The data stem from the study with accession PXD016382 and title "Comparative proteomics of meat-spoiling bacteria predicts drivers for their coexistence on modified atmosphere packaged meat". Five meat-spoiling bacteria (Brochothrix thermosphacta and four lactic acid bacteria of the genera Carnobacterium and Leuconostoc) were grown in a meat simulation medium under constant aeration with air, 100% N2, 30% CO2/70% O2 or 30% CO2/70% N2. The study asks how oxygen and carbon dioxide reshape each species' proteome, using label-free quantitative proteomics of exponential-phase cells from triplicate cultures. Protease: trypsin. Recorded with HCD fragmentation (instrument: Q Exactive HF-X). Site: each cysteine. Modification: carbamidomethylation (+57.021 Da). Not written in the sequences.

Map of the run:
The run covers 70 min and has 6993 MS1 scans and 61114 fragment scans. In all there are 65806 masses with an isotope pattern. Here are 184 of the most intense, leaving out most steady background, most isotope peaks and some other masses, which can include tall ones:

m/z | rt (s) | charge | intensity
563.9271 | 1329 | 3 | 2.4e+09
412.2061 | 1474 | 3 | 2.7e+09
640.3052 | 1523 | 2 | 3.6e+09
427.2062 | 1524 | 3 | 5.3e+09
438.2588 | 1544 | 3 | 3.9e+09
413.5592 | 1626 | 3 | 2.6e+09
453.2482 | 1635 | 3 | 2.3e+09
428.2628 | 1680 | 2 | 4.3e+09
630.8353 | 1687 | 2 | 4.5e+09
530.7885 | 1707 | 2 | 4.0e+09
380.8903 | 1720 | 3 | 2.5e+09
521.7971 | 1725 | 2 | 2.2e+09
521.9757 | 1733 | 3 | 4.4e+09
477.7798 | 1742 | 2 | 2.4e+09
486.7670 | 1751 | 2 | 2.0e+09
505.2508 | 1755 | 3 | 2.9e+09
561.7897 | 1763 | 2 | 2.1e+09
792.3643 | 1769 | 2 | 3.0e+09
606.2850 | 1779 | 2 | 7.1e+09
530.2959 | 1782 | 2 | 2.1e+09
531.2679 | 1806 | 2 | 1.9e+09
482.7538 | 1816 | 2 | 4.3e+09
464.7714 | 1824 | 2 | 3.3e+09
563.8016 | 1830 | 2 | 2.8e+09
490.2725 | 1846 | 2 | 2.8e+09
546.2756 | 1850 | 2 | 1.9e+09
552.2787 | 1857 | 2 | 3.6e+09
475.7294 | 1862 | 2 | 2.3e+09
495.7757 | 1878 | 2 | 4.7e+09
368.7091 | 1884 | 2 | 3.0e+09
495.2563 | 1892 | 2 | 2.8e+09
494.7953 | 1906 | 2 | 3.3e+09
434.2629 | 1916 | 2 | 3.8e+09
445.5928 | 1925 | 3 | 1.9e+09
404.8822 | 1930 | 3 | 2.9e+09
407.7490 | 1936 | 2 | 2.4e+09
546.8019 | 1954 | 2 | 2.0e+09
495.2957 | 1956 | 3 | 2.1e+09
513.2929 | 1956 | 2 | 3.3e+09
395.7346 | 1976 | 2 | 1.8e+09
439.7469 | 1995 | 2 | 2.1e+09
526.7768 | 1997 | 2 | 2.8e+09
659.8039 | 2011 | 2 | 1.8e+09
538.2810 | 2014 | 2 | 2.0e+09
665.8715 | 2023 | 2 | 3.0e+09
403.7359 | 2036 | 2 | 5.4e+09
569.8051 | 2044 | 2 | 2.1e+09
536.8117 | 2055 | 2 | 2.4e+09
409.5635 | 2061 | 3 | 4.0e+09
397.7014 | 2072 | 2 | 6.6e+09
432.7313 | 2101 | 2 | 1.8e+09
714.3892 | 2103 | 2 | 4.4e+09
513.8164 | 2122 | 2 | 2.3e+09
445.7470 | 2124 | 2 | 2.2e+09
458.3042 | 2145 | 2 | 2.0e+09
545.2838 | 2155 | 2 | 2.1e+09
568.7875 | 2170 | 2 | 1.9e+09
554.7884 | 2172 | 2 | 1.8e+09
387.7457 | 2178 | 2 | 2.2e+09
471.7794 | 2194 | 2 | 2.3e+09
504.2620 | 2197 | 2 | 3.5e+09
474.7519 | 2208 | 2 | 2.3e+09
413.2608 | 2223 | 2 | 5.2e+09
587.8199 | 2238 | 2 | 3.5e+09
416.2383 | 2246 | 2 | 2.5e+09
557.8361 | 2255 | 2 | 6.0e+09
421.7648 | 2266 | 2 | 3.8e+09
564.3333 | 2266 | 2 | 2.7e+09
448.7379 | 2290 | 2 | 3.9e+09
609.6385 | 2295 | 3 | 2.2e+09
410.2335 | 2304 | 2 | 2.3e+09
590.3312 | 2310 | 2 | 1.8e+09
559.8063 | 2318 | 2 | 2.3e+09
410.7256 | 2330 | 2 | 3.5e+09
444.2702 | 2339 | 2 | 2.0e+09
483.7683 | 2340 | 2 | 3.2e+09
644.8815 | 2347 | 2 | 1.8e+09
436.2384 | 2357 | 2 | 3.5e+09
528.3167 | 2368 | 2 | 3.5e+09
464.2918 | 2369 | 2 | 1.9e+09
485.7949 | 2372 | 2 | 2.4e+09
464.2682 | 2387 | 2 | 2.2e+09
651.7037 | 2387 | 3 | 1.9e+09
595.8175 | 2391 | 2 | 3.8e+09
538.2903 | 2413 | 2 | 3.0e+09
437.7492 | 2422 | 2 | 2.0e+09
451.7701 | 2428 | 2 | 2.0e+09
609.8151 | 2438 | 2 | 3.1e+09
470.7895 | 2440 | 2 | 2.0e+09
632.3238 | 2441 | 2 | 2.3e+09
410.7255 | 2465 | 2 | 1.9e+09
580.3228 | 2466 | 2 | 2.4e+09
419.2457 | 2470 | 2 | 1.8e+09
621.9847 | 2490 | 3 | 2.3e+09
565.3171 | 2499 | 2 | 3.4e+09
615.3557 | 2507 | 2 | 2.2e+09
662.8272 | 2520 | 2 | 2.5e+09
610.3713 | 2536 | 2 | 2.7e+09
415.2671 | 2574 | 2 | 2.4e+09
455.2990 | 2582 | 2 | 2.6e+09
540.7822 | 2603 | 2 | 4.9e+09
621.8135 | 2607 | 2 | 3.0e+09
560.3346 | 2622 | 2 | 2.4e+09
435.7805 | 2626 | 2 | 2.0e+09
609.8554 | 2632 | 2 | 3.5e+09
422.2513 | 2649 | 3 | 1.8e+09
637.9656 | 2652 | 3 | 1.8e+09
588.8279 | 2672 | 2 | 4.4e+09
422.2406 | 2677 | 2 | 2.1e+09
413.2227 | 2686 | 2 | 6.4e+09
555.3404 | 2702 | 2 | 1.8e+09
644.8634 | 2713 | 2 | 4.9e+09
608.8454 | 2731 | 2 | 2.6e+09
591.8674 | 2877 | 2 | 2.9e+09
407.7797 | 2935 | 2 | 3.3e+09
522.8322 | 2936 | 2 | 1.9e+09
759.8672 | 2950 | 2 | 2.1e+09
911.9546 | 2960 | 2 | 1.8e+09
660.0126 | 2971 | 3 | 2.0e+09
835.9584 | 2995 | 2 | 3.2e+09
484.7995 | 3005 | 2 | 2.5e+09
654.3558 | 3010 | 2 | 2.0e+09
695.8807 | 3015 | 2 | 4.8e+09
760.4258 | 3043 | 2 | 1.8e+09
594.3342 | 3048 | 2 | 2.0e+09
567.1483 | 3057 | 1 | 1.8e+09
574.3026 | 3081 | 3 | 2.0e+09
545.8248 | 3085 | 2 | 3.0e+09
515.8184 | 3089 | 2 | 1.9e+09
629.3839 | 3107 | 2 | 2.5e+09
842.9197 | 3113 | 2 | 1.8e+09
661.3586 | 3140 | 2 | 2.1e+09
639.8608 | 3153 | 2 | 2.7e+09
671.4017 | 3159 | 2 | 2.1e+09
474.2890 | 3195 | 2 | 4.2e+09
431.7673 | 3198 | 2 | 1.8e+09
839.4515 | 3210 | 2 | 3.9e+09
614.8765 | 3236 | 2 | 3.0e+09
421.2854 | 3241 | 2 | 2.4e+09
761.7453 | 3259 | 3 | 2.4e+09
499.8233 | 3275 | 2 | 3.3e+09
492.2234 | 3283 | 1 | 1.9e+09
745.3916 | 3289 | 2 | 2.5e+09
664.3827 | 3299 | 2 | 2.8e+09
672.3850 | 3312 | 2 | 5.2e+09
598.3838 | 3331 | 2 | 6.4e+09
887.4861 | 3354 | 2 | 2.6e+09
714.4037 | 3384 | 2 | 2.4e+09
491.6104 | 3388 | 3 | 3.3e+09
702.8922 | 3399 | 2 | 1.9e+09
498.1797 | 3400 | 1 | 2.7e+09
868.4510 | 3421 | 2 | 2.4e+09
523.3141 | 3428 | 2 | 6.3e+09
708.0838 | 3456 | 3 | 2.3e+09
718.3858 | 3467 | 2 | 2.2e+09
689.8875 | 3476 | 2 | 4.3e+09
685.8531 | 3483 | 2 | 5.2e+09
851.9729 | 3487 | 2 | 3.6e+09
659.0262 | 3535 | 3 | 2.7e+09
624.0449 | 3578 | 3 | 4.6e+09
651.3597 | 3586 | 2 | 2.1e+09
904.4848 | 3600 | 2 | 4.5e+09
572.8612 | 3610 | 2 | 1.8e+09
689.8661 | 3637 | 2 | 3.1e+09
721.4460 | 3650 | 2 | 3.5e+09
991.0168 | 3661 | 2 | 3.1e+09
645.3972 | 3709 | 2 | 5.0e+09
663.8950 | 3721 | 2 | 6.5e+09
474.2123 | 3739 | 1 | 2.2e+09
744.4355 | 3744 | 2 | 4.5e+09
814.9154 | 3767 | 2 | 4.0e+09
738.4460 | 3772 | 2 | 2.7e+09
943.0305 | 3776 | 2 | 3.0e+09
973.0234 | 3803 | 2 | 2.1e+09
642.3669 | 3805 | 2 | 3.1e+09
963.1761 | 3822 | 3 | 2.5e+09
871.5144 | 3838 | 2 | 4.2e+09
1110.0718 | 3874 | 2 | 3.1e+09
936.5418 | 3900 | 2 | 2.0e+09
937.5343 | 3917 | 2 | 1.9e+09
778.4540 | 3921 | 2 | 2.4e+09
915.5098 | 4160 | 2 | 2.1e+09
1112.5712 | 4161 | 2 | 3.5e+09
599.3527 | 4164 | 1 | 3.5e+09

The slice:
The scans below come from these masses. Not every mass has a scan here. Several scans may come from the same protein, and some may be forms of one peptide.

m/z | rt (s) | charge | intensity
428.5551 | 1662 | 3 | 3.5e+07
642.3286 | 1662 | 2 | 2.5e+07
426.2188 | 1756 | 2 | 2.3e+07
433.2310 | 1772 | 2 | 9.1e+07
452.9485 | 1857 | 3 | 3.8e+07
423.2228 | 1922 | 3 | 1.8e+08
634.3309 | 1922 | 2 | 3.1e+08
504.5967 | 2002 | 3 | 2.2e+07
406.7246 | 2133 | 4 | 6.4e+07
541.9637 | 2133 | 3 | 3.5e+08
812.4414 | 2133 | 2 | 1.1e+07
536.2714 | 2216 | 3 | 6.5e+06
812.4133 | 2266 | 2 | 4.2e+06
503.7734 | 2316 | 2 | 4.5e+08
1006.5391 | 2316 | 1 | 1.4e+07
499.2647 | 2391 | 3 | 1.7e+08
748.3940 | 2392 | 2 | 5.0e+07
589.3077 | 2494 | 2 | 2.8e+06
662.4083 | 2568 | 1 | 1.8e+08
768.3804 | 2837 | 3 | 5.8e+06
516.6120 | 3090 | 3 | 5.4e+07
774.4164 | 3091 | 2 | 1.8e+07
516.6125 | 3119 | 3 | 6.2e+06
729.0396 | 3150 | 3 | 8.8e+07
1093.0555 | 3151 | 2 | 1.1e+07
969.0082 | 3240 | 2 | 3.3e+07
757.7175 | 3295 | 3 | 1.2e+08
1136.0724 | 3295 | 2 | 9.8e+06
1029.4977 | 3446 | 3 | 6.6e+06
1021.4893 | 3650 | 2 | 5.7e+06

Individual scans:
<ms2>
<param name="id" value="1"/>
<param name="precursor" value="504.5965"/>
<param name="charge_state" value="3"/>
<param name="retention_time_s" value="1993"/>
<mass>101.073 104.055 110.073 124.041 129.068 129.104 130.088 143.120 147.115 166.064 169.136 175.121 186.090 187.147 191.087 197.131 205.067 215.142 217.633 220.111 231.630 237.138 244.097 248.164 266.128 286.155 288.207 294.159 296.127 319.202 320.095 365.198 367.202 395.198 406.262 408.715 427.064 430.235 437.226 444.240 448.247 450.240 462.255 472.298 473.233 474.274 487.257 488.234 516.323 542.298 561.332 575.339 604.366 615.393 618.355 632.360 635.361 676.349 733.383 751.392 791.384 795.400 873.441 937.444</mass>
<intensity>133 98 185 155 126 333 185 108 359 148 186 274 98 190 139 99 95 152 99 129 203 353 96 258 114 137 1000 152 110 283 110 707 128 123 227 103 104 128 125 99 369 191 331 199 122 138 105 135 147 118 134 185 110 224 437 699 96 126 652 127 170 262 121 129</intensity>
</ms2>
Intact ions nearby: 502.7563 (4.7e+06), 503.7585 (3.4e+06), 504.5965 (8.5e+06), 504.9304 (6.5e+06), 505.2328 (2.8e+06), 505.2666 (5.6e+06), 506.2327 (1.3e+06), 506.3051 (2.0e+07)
Marked peaks:
147.115	y1 +K
248.164	y2 +T
319.202	y3 +A
448.247	y4 +E
561.332	y5 +I
618.355	y6 +G
733.383	y7 +D
937.444	y9 +GM[Oxidation]
237.138	b2 +VH
294.159	b3 +G
365.198	b4 +A
462.255	b5 +P
231.630	b5++
575.339	b6 +L
632.360	b7 +G
129.104	y1-H2O
130.088	y1-NH3
430.235	y4-H2O
873.441	y9-CH4SO
444.240	b5-H2O
604.366	a7
101.073	int. GA-CO
129.068	int. GA
205.067	int. GM[Oxidation]
266.128	int. HGA
320.095	int. GM[Oxidation]D
104.055	imm M
110.073	imm H
Candidate sequences: {"VHGAPLGM[Oxidation]DGIEATK": "almost certain, 99%"}
From: Transketolase (tkt, A0AAW8R8E8)

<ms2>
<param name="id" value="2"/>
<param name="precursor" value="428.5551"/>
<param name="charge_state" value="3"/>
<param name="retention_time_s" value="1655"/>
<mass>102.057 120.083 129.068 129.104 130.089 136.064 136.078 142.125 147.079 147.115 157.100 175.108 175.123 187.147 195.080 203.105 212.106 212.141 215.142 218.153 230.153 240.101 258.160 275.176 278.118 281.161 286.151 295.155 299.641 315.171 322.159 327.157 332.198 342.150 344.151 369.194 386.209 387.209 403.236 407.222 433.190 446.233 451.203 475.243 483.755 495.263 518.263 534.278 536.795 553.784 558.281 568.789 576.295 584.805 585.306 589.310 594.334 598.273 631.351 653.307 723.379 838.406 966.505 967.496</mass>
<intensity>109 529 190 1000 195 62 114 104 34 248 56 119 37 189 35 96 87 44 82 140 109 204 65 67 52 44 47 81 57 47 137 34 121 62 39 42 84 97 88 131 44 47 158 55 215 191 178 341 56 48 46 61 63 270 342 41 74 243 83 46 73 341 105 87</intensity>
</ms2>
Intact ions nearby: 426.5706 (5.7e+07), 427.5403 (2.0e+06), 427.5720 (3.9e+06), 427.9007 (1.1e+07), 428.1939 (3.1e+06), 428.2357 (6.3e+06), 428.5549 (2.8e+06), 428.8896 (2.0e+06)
Marked peaks:
147.115	y1 +K
218.153	y2 +A
275.176	y3 +G
403.236	y4 +Q
518.263	y5 +D
631.351	y6 +I
568.789	y10++
653.307	b5
327.157	b5++
129.104	y1-H2O
130.089	y1-NH3
386.209	y4-NH3
536.795	y10-CH4SO++
387.209	b3-H2O
589.310	b5-CH4SO
407.222	precursor-CH4SO+++
102.057	imm E
120.083	imm F
Candidate sequences: {"FKETM[Oxidation]IDQGAK": "almost certain, 99%"}
From: Transketolase (tkt, A0AAW8R8E8)
Probable second peptide in the scan: ITTKDEVYNAK/3 at m/z 427.90, with b2 215.142, y3 332.198, y4 495.263, y5 594.334, y6 723.379, y7 838.406, y8 966.505

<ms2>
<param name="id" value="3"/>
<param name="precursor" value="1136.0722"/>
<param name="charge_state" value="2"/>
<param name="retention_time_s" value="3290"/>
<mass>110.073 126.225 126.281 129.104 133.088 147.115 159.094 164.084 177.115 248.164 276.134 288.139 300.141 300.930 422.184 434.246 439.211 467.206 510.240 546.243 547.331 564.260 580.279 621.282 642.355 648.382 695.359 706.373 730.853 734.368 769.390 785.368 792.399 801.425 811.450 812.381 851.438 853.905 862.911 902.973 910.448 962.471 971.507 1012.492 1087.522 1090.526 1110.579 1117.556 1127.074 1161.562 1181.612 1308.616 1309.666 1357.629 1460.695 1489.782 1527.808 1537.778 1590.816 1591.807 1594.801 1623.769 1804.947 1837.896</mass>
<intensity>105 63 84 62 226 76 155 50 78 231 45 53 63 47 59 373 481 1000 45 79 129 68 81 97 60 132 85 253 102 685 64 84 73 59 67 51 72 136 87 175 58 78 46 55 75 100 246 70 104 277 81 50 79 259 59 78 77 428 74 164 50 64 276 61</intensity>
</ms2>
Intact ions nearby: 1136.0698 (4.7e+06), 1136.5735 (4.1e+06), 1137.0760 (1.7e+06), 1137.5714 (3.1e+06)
Marked peaks:
147.115	y1 +K
248.164	y2 +T
434.246	y3 +W
547.331	y4 +L
648.382	y5 +T
811.450	y6 +Y
1110.579	y9 +PMA
1181.612	y10 +A
1537.778	y14
769.390	y14++
1804.947	y17 +PGL
902.973	y17++
971.507	y18++ +H
467.206	b5
564.260	b6 +P
621.282	b7 +G
734.368	b8 +L
962.471	b10 +PM
1090.526	b12 +GA
1161.562	b13 +A
1460.695	b16 +PMA
730.853	b16++
1623.769	b17 +Y
812.381	b17++
862.911	b18++ +T
1837.896	b19 +L
1012.492	b20++ +W
129.104	y1-H2O
853.905	b18-H2O++
910.448	b19-H2O++
439.211	a5
706.373	a8
1127.074	precursor-H2O++
288.139	int. WT
300.141	int. APM
110.073	imm H
159.094	imm W
Candidate sequences: {"ANSGHPGLPMGAAPMAYTLWTK": "almost certain, 99%"}
From: Transketolase (tkt, A0AAW8R8E8)

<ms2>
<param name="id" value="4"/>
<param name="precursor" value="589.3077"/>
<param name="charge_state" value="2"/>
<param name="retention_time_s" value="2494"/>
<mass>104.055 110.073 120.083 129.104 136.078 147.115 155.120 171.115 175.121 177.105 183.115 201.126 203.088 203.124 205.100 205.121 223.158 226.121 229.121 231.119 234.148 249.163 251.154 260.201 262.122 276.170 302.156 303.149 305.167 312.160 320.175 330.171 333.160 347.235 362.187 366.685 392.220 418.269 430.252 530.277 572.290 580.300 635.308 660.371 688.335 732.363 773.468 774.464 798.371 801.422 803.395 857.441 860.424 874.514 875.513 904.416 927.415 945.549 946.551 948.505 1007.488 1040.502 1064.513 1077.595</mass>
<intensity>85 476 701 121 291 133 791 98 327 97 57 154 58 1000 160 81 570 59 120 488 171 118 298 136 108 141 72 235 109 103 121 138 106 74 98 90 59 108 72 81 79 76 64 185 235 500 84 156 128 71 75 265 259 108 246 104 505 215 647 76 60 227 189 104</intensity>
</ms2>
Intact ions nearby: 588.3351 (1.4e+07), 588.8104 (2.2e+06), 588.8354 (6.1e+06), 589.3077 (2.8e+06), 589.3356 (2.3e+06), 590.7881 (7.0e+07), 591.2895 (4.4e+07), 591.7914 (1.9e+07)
Marked peaks:
147.115	y1 +K
234.148	y2 +S
392.220	y4 +GT
635.308	y6 +NE
732.363	y7 +P
366.685	y7++
803.395	y8 +A
860.424	y9 +G
1007.488	y10 +F
1064.513	y11 +G
171.115	b2 +IG
129.104	y1-H2O
580.300	precursor-H2O++
226.121	int. GAP
262.122	int. GFG
333.160	int. GFGA
120.083	imm F
Candidate sequences: {"IGFGAPNEGTSK": "almost certain, 99%"}
From: Transketolase (tkt, A0AAW8R8E8)

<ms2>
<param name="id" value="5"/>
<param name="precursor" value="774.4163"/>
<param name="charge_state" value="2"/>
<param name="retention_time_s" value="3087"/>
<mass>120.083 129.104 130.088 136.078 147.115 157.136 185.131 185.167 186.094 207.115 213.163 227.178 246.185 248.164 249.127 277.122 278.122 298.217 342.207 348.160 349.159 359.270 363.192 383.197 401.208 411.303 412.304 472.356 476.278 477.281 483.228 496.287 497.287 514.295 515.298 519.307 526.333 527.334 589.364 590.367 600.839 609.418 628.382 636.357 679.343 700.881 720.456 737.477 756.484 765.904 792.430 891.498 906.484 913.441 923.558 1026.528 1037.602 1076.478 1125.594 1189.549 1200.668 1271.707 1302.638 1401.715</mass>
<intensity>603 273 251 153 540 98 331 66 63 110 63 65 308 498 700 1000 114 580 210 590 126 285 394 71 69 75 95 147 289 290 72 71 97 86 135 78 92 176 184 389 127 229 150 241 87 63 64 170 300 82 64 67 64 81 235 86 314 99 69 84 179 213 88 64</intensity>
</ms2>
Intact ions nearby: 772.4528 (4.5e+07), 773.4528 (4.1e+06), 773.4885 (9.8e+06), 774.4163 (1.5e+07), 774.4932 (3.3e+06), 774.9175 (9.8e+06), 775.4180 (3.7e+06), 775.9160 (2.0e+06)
Marked peaks:
147.115	y1 +K
246.185	y2 +V
359.270	y3 +L
472.356	y4 +I
609.418	y5 +H
737.477	y6 +Q
923.558	y7 +W
1037.602	y8 +N
519.307	y8++
1200.668	y9 +Y
600.839	y9++
1271.707	y10 +A
636.357	y10++
700.881	y11++ +E
277.122	b2 +FE
348.160	b3 +A
1076.478	b8
1189.549	b9 +I
1302.638	b10 +L
1401.715	b11 +V
129.104	y1-H2O
130.088	y1-NH3
720.456	y6-NH3
249.127	a2
765.904	precursor-NH3++
185.167	int. LV-CO
213.163	int. LV
227.178	int. IL
120.083	imm F
136.078	imm Y
Candidate sequences: {"FEAYNWQHILVK": "almost certain, 99%"}
From: Transketolase (tkt, A0AAW8R8E8)

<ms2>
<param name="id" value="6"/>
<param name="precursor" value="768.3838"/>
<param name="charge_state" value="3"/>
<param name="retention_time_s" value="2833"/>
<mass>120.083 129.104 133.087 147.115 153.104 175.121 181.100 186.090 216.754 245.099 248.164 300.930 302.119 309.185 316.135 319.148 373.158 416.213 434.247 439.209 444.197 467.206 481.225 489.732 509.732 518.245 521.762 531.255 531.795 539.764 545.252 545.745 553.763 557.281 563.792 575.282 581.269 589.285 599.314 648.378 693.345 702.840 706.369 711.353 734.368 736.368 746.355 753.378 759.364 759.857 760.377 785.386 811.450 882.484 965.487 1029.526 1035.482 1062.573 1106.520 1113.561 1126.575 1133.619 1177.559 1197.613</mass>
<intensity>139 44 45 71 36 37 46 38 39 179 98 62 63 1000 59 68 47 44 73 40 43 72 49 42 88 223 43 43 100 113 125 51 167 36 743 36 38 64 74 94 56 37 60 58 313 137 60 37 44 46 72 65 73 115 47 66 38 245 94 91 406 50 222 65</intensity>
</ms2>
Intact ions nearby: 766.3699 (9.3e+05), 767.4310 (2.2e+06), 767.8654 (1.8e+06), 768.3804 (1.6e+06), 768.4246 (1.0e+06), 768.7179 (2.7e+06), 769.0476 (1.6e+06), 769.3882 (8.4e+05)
Against scan 3, the neutral mass is about 32.00 Da heavier. Recurring here: that scan's b5, b8, y1, y2, y3, y5 and y6. Shifted by that mass, divided by the ion's charge: that scan's y14++ to 785.386.
Marked peaks:
147.115	y1 +K
248.164	y2 +T
434.247	y3 +W
648.378	y5 +TL
811.450	y6 +Y
882.484	y7 +A
1029.526	y8 +M[Oxidation]
1126.575	y9 +P
563.792	y9++
1197.613	y10 +A
599.314	y10++
785.386	y14++
186.090	b2 +AN
467.206	b5 +SGH
734.368	b8 +PGL
416.213	b9++ +P
489.732	b10++ +M[Oxidation]
1035.482	b11 +G
518.245	b11++
1106.520	b12 +A
553.763	b12++
1177.559	b13 +A
589.285	b13++
129.104	y1-H2O
1062.573	y9-CH4SO
531.795	y9-CH4SO++
1133.619	y10-CH4SO
481.225	b10-NH3++
509.732	b11-NH3++
545.252	b12-NH3++
1113.561	b13-CH4SO
439.209	a5
706.369	a8
245.099	int. PM[Oxidation]
302.119	int. PM[Oxidation]G
316.135	int. APM[Oxidation]
373.158	int. PM[Oxidation]GA
444.197	int. PM[Oxidation]GAA
Candidate sequences: {"ANSGHPGLPM[Oxidation]GAAPM[Oxidation]AYTLWTK": "almost certain, 99%"}
From: Transketolase (tkt, A0AAW8R8E8)

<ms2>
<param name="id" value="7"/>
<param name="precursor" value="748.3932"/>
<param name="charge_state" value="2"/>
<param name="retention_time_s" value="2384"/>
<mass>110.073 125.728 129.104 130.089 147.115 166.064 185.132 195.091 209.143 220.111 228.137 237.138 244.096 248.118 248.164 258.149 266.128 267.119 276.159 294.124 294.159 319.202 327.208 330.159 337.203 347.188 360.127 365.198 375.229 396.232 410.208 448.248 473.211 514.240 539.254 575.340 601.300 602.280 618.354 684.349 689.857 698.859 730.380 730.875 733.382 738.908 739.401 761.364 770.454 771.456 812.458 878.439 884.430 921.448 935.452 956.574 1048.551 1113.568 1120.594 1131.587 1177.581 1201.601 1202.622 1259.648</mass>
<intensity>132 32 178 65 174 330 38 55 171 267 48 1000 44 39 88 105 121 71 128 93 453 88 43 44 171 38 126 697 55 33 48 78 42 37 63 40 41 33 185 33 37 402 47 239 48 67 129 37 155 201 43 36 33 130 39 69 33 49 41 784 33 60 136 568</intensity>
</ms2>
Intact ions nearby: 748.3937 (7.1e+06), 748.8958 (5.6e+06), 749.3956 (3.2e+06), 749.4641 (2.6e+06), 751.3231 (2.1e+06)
Against scan 1, this peptide measures about 16.00 Da lighter. Recurring here: scan 1's b4, b6, y1, y2, y3, y4, y6 and y7. Moved by the same mass: scan 1's y9 to 921.448.
Marked peaks:
147.115	y1 +K
248.164	y2 +T
319.202	y3 +A
448.248	y4 +E
618.354	y6 +GI
733.382	y7 +D
921.448	y9 +GM
1131.587	y11 +PL
1202.622	y12 +A
1259.648	y13 +G
698.859	y14++ +H
237.138	b2 +VH
294.159	b3 +G
365.198	b4 +A
575.340	b6 +PL
878.439	b9 +GMD
935.452	b10 +G
1177.581	b12 +IE
129.104	y1-H2O
130.089	y1-NH3
1113.568	y11-H2O
689.857	y14-H2O++
347.188	b4-H2O
209.143	a2
337.203	a4
195.091	int. HG
266.128	int. HGA
514.240	int. PLGMD
110.073	imm H
Candidate sequences: {"VHGAPLGMDGIEATK": "almost certain, 99%"}
From: Transketolase (tkt, A0AAW8R8E8)

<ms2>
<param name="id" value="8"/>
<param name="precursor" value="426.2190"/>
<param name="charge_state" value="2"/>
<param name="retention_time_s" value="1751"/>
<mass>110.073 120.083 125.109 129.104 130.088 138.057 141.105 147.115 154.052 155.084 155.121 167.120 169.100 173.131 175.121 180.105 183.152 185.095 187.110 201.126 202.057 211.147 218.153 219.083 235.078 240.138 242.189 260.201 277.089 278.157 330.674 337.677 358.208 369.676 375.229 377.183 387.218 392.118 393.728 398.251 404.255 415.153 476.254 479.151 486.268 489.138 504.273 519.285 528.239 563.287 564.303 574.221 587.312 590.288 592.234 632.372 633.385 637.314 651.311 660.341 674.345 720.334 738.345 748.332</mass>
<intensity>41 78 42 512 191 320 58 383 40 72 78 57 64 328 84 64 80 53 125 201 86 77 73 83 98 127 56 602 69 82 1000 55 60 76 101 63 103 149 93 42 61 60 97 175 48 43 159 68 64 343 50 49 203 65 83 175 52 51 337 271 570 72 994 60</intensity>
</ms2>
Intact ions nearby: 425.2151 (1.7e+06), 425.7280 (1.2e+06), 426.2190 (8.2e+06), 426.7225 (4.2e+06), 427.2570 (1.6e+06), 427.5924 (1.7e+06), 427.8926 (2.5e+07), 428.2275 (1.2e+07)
Marked peaks:
147.115	y1 +K
260.201	y2 +L
375.229	y3 +D
504.273	y4 +E
651.311	y5 +M[Oxidation]
738.345	y6 +S
369.676	y6++
201.126	b2 +LS
592.234	b5 +M[Oxidation]ED
129.104	y1-H2O
130.088	y1-NH3
242.189	y2-H2O
486.268	y4-H2O
587.312	y5-CH4SO
674.345	y6-CH4SO
720.334	y6-H2O
337.677	y6-CH4SO++
528.239	b5-CH4SO
574.221	b5-H2O
173.131	a2
392.118	int. M[Oxidation]ED
479.151	int. SM[Oxidation]ED
Candidate sequences: {"LSM[Oxidation]EDLK": "almost certain, 99%"}
From: Transketolase (tkt, A0AAW8R8E8)

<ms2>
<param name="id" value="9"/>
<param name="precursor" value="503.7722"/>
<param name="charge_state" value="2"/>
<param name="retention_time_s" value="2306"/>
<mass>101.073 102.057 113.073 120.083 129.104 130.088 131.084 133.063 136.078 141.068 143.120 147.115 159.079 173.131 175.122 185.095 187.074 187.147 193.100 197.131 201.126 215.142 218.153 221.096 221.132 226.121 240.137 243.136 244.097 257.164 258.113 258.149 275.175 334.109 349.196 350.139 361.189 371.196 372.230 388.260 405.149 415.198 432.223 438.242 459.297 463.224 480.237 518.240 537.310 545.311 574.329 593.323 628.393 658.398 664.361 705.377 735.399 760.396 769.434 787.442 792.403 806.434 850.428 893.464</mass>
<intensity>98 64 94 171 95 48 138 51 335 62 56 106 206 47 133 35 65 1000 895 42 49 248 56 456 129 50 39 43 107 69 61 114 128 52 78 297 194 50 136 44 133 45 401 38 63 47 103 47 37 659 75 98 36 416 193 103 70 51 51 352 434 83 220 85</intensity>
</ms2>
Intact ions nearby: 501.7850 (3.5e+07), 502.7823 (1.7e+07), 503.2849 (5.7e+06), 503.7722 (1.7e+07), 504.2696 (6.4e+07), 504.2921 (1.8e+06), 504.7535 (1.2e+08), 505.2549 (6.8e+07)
Marked peaks:
147.115	y1 +K
275.175	y2 +Q
388.260	y3 +I
459.297	y4 +A
574.329	y5 +D
705.377	y6 +M
792.403	y7 +S
215.142	b2 +TL
129.104	y1-H2O
130.088	y1-NH3
257.164	y2-H2O
258.149	y2-NH3
197.131	b2-H2O
187.147	a2
334.109	int. SMD
405.149	int. SMDA
101.073	imm Q
Candidate sequences: {"TLSMDAIQK": "almost certain, 99%"}
From: Transketolase (tkt, A0AAW8R8E8)
Probable second peptide in the scan: GYEIIAGER/2 at m/z 504.27, with y1 175.122, b2 221.096, b3 350.139, y3 361.189, y4 432.223, b4 463.224, y5 545.311, y6 658.398, y7 787.442

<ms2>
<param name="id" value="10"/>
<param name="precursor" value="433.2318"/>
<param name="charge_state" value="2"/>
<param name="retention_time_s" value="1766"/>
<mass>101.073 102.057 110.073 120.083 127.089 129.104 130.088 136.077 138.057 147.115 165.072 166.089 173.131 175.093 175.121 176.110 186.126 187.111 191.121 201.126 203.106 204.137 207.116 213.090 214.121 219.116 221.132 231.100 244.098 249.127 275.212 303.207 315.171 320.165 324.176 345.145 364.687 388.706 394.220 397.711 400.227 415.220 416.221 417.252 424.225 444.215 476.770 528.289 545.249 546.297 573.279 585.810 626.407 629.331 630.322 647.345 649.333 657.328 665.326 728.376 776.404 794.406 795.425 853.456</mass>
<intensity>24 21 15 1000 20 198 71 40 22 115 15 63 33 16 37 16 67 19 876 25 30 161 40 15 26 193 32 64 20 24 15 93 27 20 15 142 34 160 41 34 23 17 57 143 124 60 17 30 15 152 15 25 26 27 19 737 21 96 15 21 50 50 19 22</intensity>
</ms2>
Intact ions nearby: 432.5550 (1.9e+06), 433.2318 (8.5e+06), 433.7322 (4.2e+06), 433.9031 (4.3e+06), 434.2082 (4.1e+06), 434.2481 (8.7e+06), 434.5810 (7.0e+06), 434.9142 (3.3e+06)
Marked peaks:
147.115	y1 +K
204.137	y2 +G
303.207	y3 +V
417.252	y4 +N
546.297	y5 +E
647.345	y6 +T
324.176	y6++
397.711	y7++ +F
219.116	b2 +AF
320.165	b3 +T
129.104	y1-H2O
130.088	y1-NH3
186.126	y2-H2O
187.111	y2-NH3
400.227	y4-NH3
528.289	y5-H2O
629.331	y6-H2O
630.322	y6-NH3
315.171	y6-H2O++
776.404	y7-H2O
388.706	y7-H2O++
545.249	b5-H2O
191.121	a2
424.225	precursor-H2O++
203.106	int. TE-CO
213.090	int. TE-H2O
214.121	int. NV
221.132	int. FT-CO
231.100	int. TE
244.098	int. EN
249.127	int. FT
345.145	int. TEN
444.215	int. TENV
102.057	imm E
120.083	imm F
Candidate sequences: {"AFTENVGK": "almost certain, 99%"}
From: Transketolase (tkt, A0AAW8R8E8)

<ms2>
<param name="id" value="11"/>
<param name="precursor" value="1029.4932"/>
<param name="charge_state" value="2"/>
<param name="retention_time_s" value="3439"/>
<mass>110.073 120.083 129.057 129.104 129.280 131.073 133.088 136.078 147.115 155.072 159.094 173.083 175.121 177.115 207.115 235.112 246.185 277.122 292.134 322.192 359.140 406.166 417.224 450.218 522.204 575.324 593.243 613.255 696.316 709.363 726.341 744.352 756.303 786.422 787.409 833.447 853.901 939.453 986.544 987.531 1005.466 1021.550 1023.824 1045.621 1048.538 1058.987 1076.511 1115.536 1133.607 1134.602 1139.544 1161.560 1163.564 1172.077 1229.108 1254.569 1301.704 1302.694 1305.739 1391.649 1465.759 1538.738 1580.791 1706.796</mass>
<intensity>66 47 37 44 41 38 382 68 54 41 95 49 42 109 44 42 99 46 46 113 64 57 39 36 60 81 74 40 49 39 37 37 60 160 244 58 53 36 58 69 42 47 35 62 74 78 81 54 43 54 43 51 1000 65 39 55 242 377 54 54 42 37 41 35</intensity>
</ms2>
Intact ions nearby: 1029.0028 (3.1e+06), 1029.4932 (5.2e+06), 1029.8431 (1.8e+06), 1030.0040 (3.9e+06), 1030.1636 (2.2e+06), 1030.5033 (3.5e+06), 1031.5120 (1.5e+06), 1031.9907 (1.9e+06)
Marked peaks:
175.121	y1 +R
575.324	y5
787.409	y7 +PN[Deamidated]
987.531	y9 +TV
1134.602	y10 +F
1302.694	y12 +PA
1465.759	y13 +Y
1580.791	y14 +D
235.112	b2 +AY
292.134	b3 +G
593.243	b5 +WD
756.303	b6 +Y
207.115	a2
359.140	int. GWD
522.204	int. YGWD
120.083	imm F
136.078	imm Y
159.094	imm W
Candidate sequences: {"AYGWDYPAFTVPN[Deamidated]EVATR": "more likely than not, 75%"}
From: Transketolase (tkt, A0AAW8R8E8), if the peptide is right

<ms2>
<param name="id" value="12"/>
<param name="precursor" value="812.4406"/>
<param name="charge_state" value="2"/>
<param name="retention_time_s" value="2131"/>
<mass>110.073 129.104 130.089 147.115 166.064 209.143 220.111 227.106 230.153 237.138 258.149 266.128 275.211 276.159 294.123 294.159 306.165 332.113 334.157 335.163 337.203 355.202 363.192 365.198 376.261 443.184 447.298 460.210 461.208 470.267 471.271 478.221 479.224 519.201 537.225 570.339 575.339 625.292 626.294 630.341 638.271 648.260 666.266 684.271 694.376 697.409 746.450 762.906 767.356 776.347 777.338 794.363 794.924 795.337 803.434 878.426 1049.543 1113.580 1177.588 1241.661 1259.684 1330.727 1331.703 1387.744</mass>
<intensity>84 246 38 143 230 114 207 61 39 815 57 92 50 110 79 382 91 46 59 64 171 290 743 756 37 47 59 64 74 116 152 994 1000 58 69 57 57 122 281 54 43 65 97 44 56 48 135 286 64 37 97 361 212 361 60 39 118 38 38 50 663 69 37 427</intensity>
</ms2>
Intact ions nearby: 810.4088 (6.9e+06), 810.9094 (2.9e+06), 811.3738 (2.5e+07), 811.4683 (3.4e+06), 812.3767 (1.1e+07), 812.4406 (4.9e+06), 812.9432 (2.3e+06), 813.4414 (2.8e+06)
Against scan 7, this peptide measures about 128.09 Da heavier. Shared peaks include that scan's b2, b3, b4, b6, b9, b12 and y1. Moved by the same mass: scan 7's y2 to 376.261 (y3 here), y3 to 447.298 (y4 here), y6 to 746.450 (y7 here), y9 to 1049.543 (y10 here), y11 to 1259.684 (y12 here).
Marked peaks:
147.115	y1 +K
275.211	y2 +K
376.261	y3 +T
447.298	y4 +A
746.450	y7 +GIE
1049.543	y10 +GMD
1259.684	y12 +PL
630.341	y12++
1330.727	y13 +A
1387.744	y14 +G
694.376	y14++
762.906	y15++ +H
237.138	b2 +VH
294.159	b3 +G
365.198	b4 +A
575.339	b6 +PL
878.426	b9 +GMD
1177.588	b12 +GIE
129.104	y1-H2O
130.089	y1-NH3
209.143	a2
337.203	a4
803.434	precursor-H2O++
266.128	int. HGA
110.073	imm H
Candidate sequences: {"VHGAPLGMDGIEATKK": "almost certain, 99%"}
From: Transketolase (tkt, A0AAW8R8E8)

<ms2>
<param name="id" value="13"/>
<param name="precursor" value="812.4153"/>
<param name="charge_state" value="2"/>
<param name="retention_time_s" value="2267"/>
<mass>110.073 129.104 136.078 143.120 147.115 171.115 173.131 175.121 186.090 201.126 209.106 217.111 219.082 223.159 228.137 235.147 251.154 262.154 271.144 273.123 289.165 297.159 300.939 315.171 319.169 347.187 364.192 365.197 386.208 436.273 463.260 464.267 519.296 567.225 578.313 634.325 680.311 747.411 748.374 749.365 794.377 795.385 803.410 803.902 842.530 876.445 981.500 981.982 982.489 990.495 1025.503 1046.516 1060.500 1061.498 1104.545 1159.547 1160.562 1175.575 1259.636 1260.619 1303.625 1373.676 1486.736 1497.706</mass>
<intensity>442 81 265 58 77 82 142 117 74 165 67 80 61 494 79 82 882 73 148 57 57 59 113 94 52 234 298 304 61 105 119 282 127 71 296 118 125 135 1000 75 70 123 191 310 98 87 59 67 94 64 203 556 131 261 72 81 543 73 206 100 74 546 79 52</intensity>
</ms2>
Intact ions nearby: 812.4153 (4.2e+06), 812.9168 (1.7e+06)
Marked peaks:
175.121	y1 +R
289.165	y2 +N
748.374	y6
1046.516	y9 +PSN
1160.562	y10 +N
1259.636	y11 +V
1373.676	y12 +N
251.154	b2 +HL
365.197	b3 +N
464.267	b4 +V
578.313	b5 +N
876.445	b8 +PSN
347.187	b3-H2O
223.159	a2
436.273	a4
803.410	precursor-H2O++
803.902	precursor-NH3++
228.137	int. LN
110.073	imm H
Candidate sequences: {"HLNVNPSNSSWVNR": "almost certain, 99%"}
From: Transketolase (tkt, A0AAW8R8E8)

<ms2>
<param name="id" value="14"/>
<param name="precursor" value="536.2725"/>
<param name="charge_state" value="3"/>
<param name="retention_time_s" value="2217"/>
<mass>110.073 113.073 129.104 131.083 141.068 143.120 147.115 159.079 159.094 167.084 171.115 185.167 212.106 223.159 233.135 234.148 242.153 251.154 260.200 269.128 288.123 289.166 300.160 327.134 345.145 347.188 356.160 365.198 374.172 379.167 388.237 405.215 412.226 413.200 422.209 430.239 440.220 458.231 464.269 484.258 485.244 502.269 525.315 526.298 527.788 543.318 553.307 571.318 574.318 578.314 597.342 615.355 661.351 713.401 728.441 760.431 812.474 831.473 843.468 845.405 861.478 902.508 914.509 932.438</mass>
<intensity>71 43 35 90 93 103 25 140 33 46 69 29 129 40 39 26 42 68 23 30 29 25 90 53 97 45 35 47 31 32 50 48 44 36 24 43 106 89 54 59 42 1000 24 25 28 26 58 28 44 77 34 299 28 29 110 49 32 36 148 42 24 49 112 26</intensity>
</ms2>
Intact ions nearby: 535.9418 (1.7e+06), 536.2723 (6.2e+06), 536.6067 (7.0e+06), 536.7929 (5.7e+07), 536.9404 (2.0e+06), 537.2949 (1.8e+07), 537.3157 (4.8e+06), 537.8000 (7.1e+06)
Compared with scan 13, this peptide measures about 17.02 Da lighter. The peaks in common include scan 13's b2, b3, b4, b5 and y2.
Marked peaks:
289.166	y2 +NR
388.237	y3 +V
574.318	y4 +W
661.351	y5 +S
845.405	y7 +N[Ammonia-loss]S
932.438	y8 +S
251.154	b2 +HL
365.198	b3 +N
464.269	b4 +V
578.314	b5 +N
347.188	b3-H2O
223.159	a2
110.073	imm H
159.094	imm W
Candidate sequences: {"HLNVNPSN[Ammonia-loss]SSWVNR": "more likely than not, 70%"}
From: Transketolase (tkt, A0AAW8R8E8), if the peptide is right

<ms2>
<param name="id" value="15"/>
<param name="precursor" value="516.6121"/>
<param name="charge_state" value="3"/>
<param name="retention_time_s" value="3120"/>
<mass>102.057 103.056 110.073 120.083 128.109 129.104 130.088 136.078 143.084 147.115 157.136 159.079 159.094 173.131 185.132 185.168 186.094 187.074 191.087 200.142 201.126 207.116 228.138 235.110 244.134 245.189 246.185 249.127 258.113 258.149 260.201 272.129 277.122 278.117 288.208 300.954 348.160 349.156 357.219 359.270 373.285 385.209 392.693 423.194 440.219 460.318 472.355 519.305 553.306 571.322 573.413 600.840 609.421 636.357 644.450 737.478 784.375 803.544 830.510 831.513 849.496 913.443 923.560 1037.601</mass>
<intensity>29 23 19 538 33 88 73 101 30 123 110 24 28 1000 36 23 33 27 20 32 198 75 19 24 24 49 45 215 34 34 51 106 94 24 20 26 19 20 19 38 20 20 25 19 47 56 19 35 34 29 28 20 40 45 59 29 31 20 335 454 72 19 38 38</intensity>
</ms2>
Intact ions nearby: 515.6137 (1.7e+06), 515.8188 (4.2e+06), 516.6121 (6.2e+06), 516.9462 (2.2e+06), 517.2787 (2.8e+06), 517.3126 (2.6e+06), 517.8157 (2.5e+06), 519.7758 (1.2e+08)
The same neutral mass as scan 5, at another charge. Recurring here: scan 5's y4, y5, y6, y7, y8, y8++, y9++ and y10++.
Marked peaks:
147.115	y1 +K
246.185	y2 +V
359.270	y3 +L
472.355	y4 +I
609.421	y5 +H
737.478	y6 +Q
923.560	y7 +W
1037.601	y8 +N
519.305	y8++
600.840	y9++ +Y
636.357	y10++ +A
277.122	b2 +FE
348.160	b3 +A
129.104	y1-H2O
130.088	y1-NH3
249.127	a2
349.156	int. AYN
102.057	imm E
110.073	imm H
120.083	imm F
136.078	imm Y
159.094	imm W
Candidate sequences: {"FEAYNWQHILVK": "almost certain, 99%"}
From: Transketolase (tkt, A0AAW8R8E8)
Probable second peptide in the scan: SIGEAISILK/2 at m/z 515.82, with b2 201.126, b3 258.149, y2 260.201, y3 373.285, y4 460.318, y8 830.510

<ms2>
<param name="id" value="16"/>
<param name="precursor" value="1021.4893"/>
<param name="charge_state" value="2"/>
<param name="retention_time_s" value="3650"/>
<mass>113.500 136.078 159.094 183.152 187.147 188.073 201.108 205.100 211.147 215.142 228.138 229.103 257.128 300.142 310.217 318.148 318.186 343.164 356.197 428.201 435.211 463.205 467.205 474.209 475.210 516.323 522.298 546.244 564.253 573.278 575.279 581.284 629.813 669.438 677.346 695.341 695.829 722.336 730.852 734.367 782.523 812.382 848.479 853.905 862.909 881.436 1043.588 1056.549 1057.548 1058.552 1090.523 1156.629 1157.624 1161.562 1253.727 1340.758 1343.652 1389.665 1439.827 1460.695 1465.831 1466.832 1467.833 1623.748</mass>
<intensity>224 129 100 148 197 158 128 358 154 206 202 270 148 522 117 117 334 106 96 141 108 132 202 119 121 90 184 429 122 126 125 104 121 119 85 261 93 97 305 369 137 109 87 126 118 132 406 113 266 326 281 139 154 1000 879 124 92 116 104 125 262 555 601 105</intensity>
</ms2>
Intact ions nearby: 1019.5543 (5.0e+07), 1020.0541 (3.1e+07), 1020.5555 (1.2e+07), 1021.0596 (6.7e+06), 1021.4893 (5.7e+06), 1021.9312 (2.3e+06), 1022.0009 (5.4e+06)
Relative to scan 3, this peptide measures about 229.17 Da lighter. Shared peaks include that scan's b8, b12, b13, b16, b16++, b17, b17++ and b18++.
Marked peaks:
205.100	y1 +W
318.186	y2 +L
881.436	y7
467.205	b5
734.367	b8 +PGL
1090.523	b12
1161.562	b13 +A
581.284	b13++
629.813	b14++ +P
1389.665	b15 +M
1460.695	b16 +A
730.852	b16++
1623.748	b17 +Y
812.382	b17++
862.909	b18++ +T
546.244	b6-H2O
722.336	b16-NH3++
853.905	b18-H2O++
300.142	int. APM
428.201	int. PMGAA
463.205	int. PMAY
564.253	int. PMAYT
677.346	int. PMAYTL
136.078	imm Y
159.094	imm W
Candidate sequences: {"ANSGHPGLPMGAAPMAYTLW": "highly likely, 90%"}
From: Transketolase (tkt, A0AAW8R8E8)

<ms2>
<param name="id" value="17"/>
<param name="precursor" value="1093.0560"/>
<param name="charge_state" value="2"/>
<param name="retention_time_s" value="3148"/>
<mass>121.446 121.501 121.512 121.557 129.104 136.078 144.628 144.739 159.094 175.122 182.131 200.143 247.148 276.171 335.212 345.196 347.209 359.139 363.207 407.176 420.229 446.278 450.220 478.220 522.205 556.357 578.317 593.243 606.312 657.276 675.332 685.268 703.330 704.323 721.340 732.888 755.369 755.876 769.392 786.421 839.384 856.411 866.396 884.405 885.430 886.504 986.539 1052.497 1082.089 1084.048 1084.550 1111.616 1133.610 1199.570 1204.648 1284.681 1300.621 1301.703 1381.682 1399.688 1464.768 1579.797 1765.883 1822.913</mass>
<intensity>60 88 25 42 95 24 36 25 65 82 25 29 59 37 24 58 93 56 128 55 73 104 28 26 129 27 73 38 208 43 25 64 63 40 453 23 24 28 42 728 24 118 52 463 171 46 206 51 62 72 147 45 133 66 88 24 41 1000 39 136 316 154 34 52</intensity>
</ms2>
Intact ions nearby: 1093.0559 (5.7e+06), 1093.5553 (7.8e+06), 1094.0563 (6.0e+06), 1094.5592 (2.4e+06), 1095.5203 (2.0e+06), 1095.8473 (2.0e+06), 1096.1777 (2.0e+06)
Marked peaks:
175.122	y1 +R
276.171	y2 +T
347.209	y3 +A
446.278	y4 +V
786.421	y7 +PNE
986.539	y9 +TV
1133.610	y10 +F
1204.648	y11 +A
1301.703	y12 +P
1464.768	y13 +Y
732.888	y13++
1579.797	y14 +D
1765.883	y15 +W
1822.913	y16 +G
200.143	b2 +KA
363.207	b3 +Y
420.229	b4 +G
606.312	b5 +W
721.340	b6 +D
884.405	b7 +Y
1052.497	b9 +PA
1199.570	b10 +F
1300.621	b11 +T
1399.688	b12 +V
769.392	y7-NH3
1284.681	y12-NH3
182.131	b2-H2O
345.196	b3-H2O
703.330	b6-H2O
866.396	b7-H2O
1381.682	b12-H2O
335.212	a3
578.317	a5
856.411	a7
1084.048	precursor-H2O++
1084.550	precursor-NH3++
359.139	int. GWD
407.176	int. YGW
522.205	int. YGWD
136.078	imm Y
159.094	imm W
Candidate sequences: {"KAYGWDYPAFTVPNEVATR": "almost certain, 99%"}
From: Transketolase (tkt, A0AAW8R8E8)

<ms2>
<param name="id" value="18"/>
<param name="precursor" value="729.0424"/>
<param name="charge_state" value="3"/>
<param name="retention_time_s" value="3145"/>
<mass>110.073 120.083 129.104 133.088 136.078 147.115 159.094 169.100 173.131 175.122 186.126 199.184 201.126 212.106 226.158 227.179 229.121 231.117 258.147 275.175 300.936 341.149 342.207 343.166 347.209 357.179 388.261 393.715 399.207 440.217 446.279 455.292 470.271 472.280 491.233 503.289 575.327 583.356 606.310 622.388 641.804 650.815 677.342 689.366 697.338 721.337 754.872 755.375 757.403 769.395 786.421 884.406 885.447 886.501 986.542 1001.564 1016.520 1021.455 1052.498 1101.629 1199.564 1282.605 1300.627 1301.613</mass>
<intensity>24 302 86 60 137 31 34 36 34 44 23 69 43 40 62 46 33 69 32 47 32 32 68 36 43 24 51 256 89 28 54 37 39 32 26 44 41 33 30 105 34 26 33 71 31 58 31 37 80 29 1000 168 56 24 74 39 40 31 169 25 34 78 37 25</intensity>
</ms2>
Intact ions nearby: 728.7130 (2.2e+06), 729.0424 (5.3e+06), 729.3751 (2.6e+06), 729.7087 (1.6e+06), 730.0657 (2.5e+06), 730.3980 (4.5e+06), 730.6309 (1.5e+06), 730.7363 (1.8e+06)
The same neutral mass as scan 17, in a different charge state and at about the same time. Recurring here: scan 17's b9, b10, b11, y1, y3, y4, y7 and y9.
Marked peaks:
175.122	y1 +R
347.209	y3 +AT
446.279	y4 +V
575.327	y5 +E
689.366	y6 +N
786.421	y7 +P
393.715	y7++
986.542	y9 +TV
606.310	b5
721.337	b6 +D
884.406	b7 +Y
491.233	b8++ +P
1052.498	b9 +A
1199.564	b10 +F
1300.627	b11 +T
650.815	b11++
769.395	y7-NH3
1282.605	b11-H2O
641.804	b11-H2O++
169.100	int. PA
173.131	int. TV-CO
201.126	int. TV
212.106	int. PN
229.121	int. EV
341.149	int. PNE
343.166	int. NEV
440.217	int. VPNE
120.083	imm F
136.078	imm Y
159.094	imm W
Candidate sequences: {"KAYGWDYPAFTVPNEVATR": "almost certain, 99%"}
From: Transketolase (tkt, A0AAW8R8E8)

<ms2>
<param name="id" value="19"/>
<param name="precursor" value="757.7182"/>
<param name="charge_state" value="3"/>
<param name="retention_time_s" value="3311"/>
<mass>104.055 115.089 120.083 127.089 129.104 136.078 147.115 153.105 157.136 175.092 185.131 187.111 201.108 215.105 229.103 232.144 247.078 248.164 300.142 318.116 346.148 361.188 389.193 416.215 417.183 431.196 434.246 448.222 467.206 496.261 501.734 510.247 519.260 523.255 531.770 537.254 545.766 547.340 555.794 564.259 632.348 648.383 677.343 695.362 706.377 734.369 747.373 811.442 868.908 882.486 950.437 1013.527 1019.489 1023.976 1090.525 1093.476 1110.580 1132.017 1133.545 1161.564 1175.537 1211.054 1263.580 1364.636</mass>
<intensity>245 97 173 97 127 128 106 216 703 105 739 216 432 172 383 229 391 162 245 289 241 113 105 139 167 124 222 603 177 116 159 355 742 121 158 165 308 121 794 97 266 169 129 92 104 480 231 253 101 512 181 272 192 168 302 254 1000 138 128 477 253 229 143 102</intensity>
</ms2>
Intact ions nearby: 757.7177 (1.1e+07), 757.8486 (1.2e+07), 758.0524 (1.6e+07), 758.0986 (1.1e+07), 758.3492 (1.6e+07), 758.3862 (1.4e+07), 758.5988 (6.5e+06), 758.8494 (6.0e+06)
The same neutral mass as scan 3, in a different charge state and at about the same time. The peaks in common include scan 3's b12, b13, y1, y2, y3, y5, y6 and y9.
Marked peaks:
147.115	y1 +K
248.164	y2 +T
434.246	y3 +W
648.383	y5 +TL
811.442	y6 +Y
882.486	y7 +A
1013.527	y8 +M
1110.580	y9 +P
555.794	y9++
467.206	b5
564.259	b6 +P
734.369	b8 +GL
416.215	b9++ +P
1019.489	b11 +MG
510.247	b11++
1090.525	b12 +A
545.766	b12++
1161.564	b13 +A
129.104	y1-H2O
501.734	b11-NH3++
537.254	b12-NH3++
706.377	a8
201.108	int. PM-CO
229.103	int. PM
300.142	int. APM
677.343	int. PMAYTL
104.055	imm M
136.078	imm Y
Candidate sequences: {"ANSGHPGLPMGAAPMAYTLWTK": "almost certain, 98%"}
From: Transketolase (tkt, A0AAW8R8E8)

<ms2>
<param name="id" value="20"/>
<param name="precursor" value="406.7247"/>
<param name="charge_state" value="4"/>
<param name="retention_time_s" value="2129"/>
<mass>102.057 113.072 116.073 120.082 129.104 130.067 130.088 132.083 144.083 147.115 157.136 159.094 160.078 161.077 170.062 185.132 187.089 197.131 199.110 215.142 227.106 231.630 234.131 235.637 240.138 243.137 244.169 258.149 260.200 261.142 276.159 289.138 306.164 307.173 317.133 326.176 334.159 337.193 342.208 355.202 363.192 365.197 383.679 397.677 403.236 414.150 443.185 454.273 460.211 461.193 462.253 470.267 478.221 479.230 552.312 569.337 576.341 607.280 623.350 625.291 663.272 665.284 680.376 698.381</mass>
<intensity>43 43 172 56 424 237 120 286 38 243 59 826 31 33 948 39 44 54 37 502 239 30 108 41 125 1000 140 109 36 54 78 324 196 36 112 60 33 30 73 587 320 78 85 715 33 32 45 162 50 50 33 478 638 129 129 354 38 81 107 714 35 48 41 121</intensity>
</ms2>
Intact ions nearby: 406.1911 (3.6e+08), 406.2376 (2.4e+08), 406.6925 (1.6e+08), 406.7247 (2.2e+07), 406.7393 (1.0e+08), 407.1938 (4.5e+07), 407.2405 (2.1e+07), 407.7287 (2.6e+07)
Compared with scan 7, this peptide measures about 128.10 Da heavier. Recurring here: scan 7's b4 and y1. Shifted by that mass: scan 7's y4 to 576.341 (y5 here).
Marked peaks:
147.115	y1 +K
576.341	y5
365.197	b4
462.253	b5 +P
231.630	b5++
129.104	y1-H2O
130.088	y1-NH3
102.057	imm E
Candidate sequences: {"VHGAPLGMDGIEATKK": "highly likely, 90%"}
From: Transketolase (tkt, A0AAW8R8E8)

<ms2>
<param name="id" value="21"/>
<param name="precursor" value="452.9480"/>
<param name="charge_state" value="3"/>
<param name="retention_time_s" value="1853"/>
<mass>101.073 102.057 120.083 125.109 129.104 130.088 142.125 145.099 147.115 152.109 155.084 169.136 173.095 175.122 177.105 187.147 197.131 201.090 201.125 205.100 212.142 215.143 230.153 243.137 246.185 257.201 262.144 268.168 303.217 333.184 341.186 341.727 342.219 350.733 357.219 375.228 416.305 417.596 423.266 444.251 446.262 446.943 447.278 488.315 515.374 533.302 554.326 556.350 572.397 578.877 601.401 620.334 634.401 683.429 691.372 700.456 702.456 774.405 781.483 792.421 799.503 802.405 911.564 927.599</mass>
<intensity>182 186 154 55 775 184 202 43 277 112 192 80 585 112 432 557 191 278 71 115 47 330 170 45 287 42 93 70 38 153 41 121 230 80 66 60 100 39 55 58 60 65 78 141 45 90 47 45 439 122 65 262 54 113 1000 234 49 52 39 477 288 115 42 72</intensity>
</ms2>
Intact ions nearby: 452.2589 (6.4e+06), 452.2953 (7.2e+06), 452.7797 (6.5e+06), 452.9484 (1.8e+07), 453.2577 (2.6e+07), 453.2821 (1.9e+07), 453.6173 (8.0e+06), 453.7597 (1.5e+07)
Marked peaks:
147.115	y1 +K
246.185	y2 +V
375.228	y3 +E
488.315	y4 +I
601.401	y5 +L
702.456	y6 +T
799.503	y7 +P
927.599	y8 +K
578.877	y10++ +TK
201.090	b2 +AE
129.104	y1-H2O
130.088	y1-NH3
357.219	y3-H2O
173.095	a2
446.943	precursor-H2O+++
554.326	int. PTLIE
102.057	imm E
447.278	precursor-H2O+++ isotope
Candidate sequences: {"AETKKPTLIEVK": "almost certain, 99%"}
From: Transketolase (tkt, A0AAW8R8E8)
Probable second peptide in the scan: LTASSIADK/2 at m/z 453.26, with b2 215.143, y2 262.144, y3 333.184, y5 533.302, y6 620.334, y7 691.372, y8 792.421

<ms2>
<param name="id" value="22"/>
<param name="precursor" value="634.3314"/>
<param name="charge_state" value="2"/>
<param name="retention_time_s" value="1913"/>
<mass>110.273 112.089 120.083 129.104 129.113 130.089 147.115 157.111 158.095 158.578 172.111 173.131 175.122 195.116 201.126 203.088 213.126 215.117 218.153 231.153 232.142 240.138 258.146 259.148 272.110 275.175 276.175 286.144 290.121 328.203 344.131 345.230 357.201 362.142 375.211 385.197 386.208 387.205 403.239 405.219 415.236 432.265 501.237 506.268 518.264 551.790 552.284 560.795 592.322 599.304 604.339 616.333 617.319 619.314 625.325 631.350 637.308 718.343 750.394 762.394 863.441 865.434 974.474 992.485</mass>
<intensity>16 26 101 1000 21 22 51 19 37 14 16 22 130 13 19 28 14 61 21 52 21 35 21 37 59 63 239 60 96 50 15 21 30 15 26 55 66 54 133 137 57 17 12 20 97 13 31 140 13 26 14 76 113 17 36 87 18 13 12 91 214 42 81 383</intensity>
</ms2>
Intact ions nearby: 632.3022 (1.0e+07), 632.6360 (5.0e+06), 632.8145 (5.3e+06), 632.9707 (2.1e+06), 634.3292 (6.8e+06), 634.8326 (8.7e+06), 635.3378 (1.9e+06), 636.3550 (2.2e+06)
Compared with scan 2, this peptide measures about 16.00 Da lighter. The peaks in common include scan 2's y1, y2, y3, y4, y5 and y6. Shifted by that mass, divided by the ion's charge: that scan's b5 to 637.308, y10++ to 560.795.
Marked peaks:
147.115	y1 +K
218.153	y2 +A
275.175	y3 +G
403.239	y4 +Q
518.264	y5 +D
631.350	y6 +I
762.394	y7 +M
863.441	y8 +T
992.485	y9 +E
560.795	y10++ +K
276.175	b2 +FK
405.219	b3 +E
506.268	b4 +T
637.308	b5 +M
750.394	b6 +I
129.104	y1-H2O
130.089	y1-NH3
201.126	y2-NH3
258.146	y3-NH3
386.208	y4-NH3
501.237	y5-NH3
974.474	y9-H2O
551.790	y10-H2O++
552.284	y10-NH3++
259.148	b2-NH3
387.205	b3-H2O
625.325	precursor-H2O++
344.131	int. ETM-H2O
362.142	int. ETM
120.083	imm F
Candidate sequences: {"FKETMIDQGAK": "almost certain, 99%"}
From: Transketolase (tkt, A0AAW8R8E8)

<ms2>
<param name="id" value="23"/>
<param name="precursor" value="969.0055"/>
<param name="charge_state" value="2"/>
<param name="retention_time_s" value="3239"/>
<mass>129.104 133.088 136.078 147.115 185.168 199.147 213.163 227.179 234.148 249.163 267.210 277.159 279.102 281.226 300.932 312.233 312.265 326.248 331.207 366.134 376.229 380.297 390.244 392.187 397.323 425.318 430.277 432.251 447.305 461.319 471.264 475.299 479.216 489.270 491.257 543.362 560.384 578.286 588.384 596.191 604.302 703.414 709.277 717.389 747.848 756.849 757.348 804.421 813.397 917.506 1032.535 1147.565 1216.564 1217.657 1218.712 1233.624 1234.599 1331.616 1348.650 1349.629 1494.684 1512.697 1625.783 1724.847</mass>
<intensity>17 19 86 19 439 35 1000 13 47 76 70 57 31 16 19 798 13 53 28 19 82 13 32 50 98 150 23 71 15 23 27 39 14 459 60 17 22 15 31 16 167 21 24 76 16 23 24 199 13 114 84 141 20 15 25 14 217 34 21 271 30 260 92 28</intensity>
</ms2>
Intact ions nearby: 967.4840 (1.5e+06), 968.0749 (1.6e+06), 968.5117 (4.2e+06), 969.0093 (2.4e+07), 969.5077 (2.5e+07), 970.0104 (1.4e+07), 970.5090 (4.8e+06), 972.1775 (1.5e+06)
Marked peaks:
147.115	y1 +K
234.148	y2 +S
432.251	y4 +PT
489.270	y5 +G
604.302	y6 +D
717.389	y7 +L
804.421	y8 +S
917.506	y9 +I
1032.535	y10 +D
1147.565	y11 +N[Deamidated]
1234.599	y12 +S
1349.629	y13 +D
1512.697	y14 +Y
756.849	y14++
1625.783	y15 +L
813.397	y15++
1724.847	y16 +V
213.163	b2 +LV
312.233	b3 +V
425.318	b4 +L
588.384	b5 +Y
703.414	b6 +D
129.104	y1-H2O
471.264	y5-H2O
1331.616	y13-H2O
1494.684	y14-H2O
747.848	y14-H2O++
185.168	a2
397.323	a4
199.147	int. VV
249.163	int. LY-CO
277.159	int. LY
279.102	int. YD
366.134	int. YDS
376.229	int. VLY
392.187	int. LYD
475.299	int. VVLY
491.257	int. VLYD
136.078	imm Y
757.348	y14++ isotope
Candidate sequences: {"LVVLYDSN[Deamidated]DISLDGPTSK": "almost certain, 99%"}
From: Transketolase (tkt, A0AAW8R8E8)

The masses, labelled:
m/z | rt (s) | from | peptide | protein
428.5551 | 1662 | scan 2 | FKETM[Oxidation]IDQGAK | tkt
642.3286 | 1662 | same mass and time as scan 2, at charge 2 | FKETM[Oxidation]IDQGAK | tkt
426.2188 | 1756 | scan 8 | LSM[Oxidation]EDLK | tkt
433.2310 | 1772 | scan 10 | AFTENVGK | tkt
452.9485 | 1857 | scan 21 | AETKKPTLIEVK | tkt
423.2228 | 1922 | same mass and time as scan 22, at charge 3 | FKETMIDQGAK | tkt
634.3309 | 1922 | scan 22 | FKETMIDQGAK | tkt
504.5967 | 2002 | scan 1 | VHGAPLGM[Oxidation]DGIEATK | tkt
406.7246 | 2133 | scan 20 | VHGAPLGMDGIEATKK | tkt
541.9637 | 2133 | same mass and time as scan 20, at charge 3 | VHGAPLGMDGIEATKK | tkt
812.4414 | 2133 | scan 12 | VHGAPLGMDGIEATKK | tkt
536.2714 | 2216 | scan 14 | HLNVNPSN[Ammonia-loss]SSWVNR (uncertain) | tkt, if the peptide is right
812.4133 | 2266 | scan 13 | HLNVNPSNSSWVNR | tkt
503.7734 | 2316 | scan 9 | TLSMDAIQK | tkt
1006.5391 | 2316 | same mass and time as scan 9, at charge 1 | TLSMDAIQK | tkt
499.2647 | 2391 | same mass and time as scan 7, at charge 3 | VHGAPLGMDGIEATK | tkt
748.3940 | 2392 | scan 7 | VHGAPLGMDGIEATK | tkt
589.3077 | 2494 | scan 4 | IGFGAPNEGTSK | tkt
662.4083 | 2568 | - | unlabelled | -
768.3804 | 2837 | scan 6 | ANSGHPGLPM[Oxidation]GAAPM[Oxidation]AYTLWTK | tkt
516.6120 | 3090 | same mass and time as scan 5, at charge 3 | FEAYNWQHILVK | tkt
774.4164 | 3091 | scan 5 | FEAYNWQHILVK | tkt
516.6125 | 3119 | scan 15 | FEAYNWQHILVK | tkt
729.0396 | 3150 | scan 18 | KAYGWDYPAFTVPNEVATR | tkt
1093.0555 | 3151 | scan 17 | KAYGWDYPAFTVPNEVATR | tkt
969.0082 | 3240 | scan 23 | LVVLYDSN[Deamidated]DISLDGPTSK | tkt
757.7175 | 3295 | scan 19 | ANSGHPGLPMGAAPMAYTLWTK | tkt
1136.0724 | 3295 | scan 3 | ANSGHPGLPMGAAPMAYTLWTK | tkt
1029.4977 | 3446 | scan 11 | AYGWDYPAFTVPN[Deamidated]EVATR (uncertain) | tkt, if the peptide is right
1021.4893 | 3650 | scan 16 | ANSGHPGLPMGAAPMAYTLW | tkt

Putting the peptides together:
- Scans 1, 2, 3, 4, 5, 6, 7, 8, 9, 10, 12, 13, 15, 16, 17, 18, 19, 20, 21, 22 and 23: 14 peptides of Transketolase (tkt, A0AAW8R8E8). These scans cover residues 15-59, 84-90, 180-205, 207-218, 235-246 and 249-305 of its 663 residues. Scans 11 and 14 may belong here too.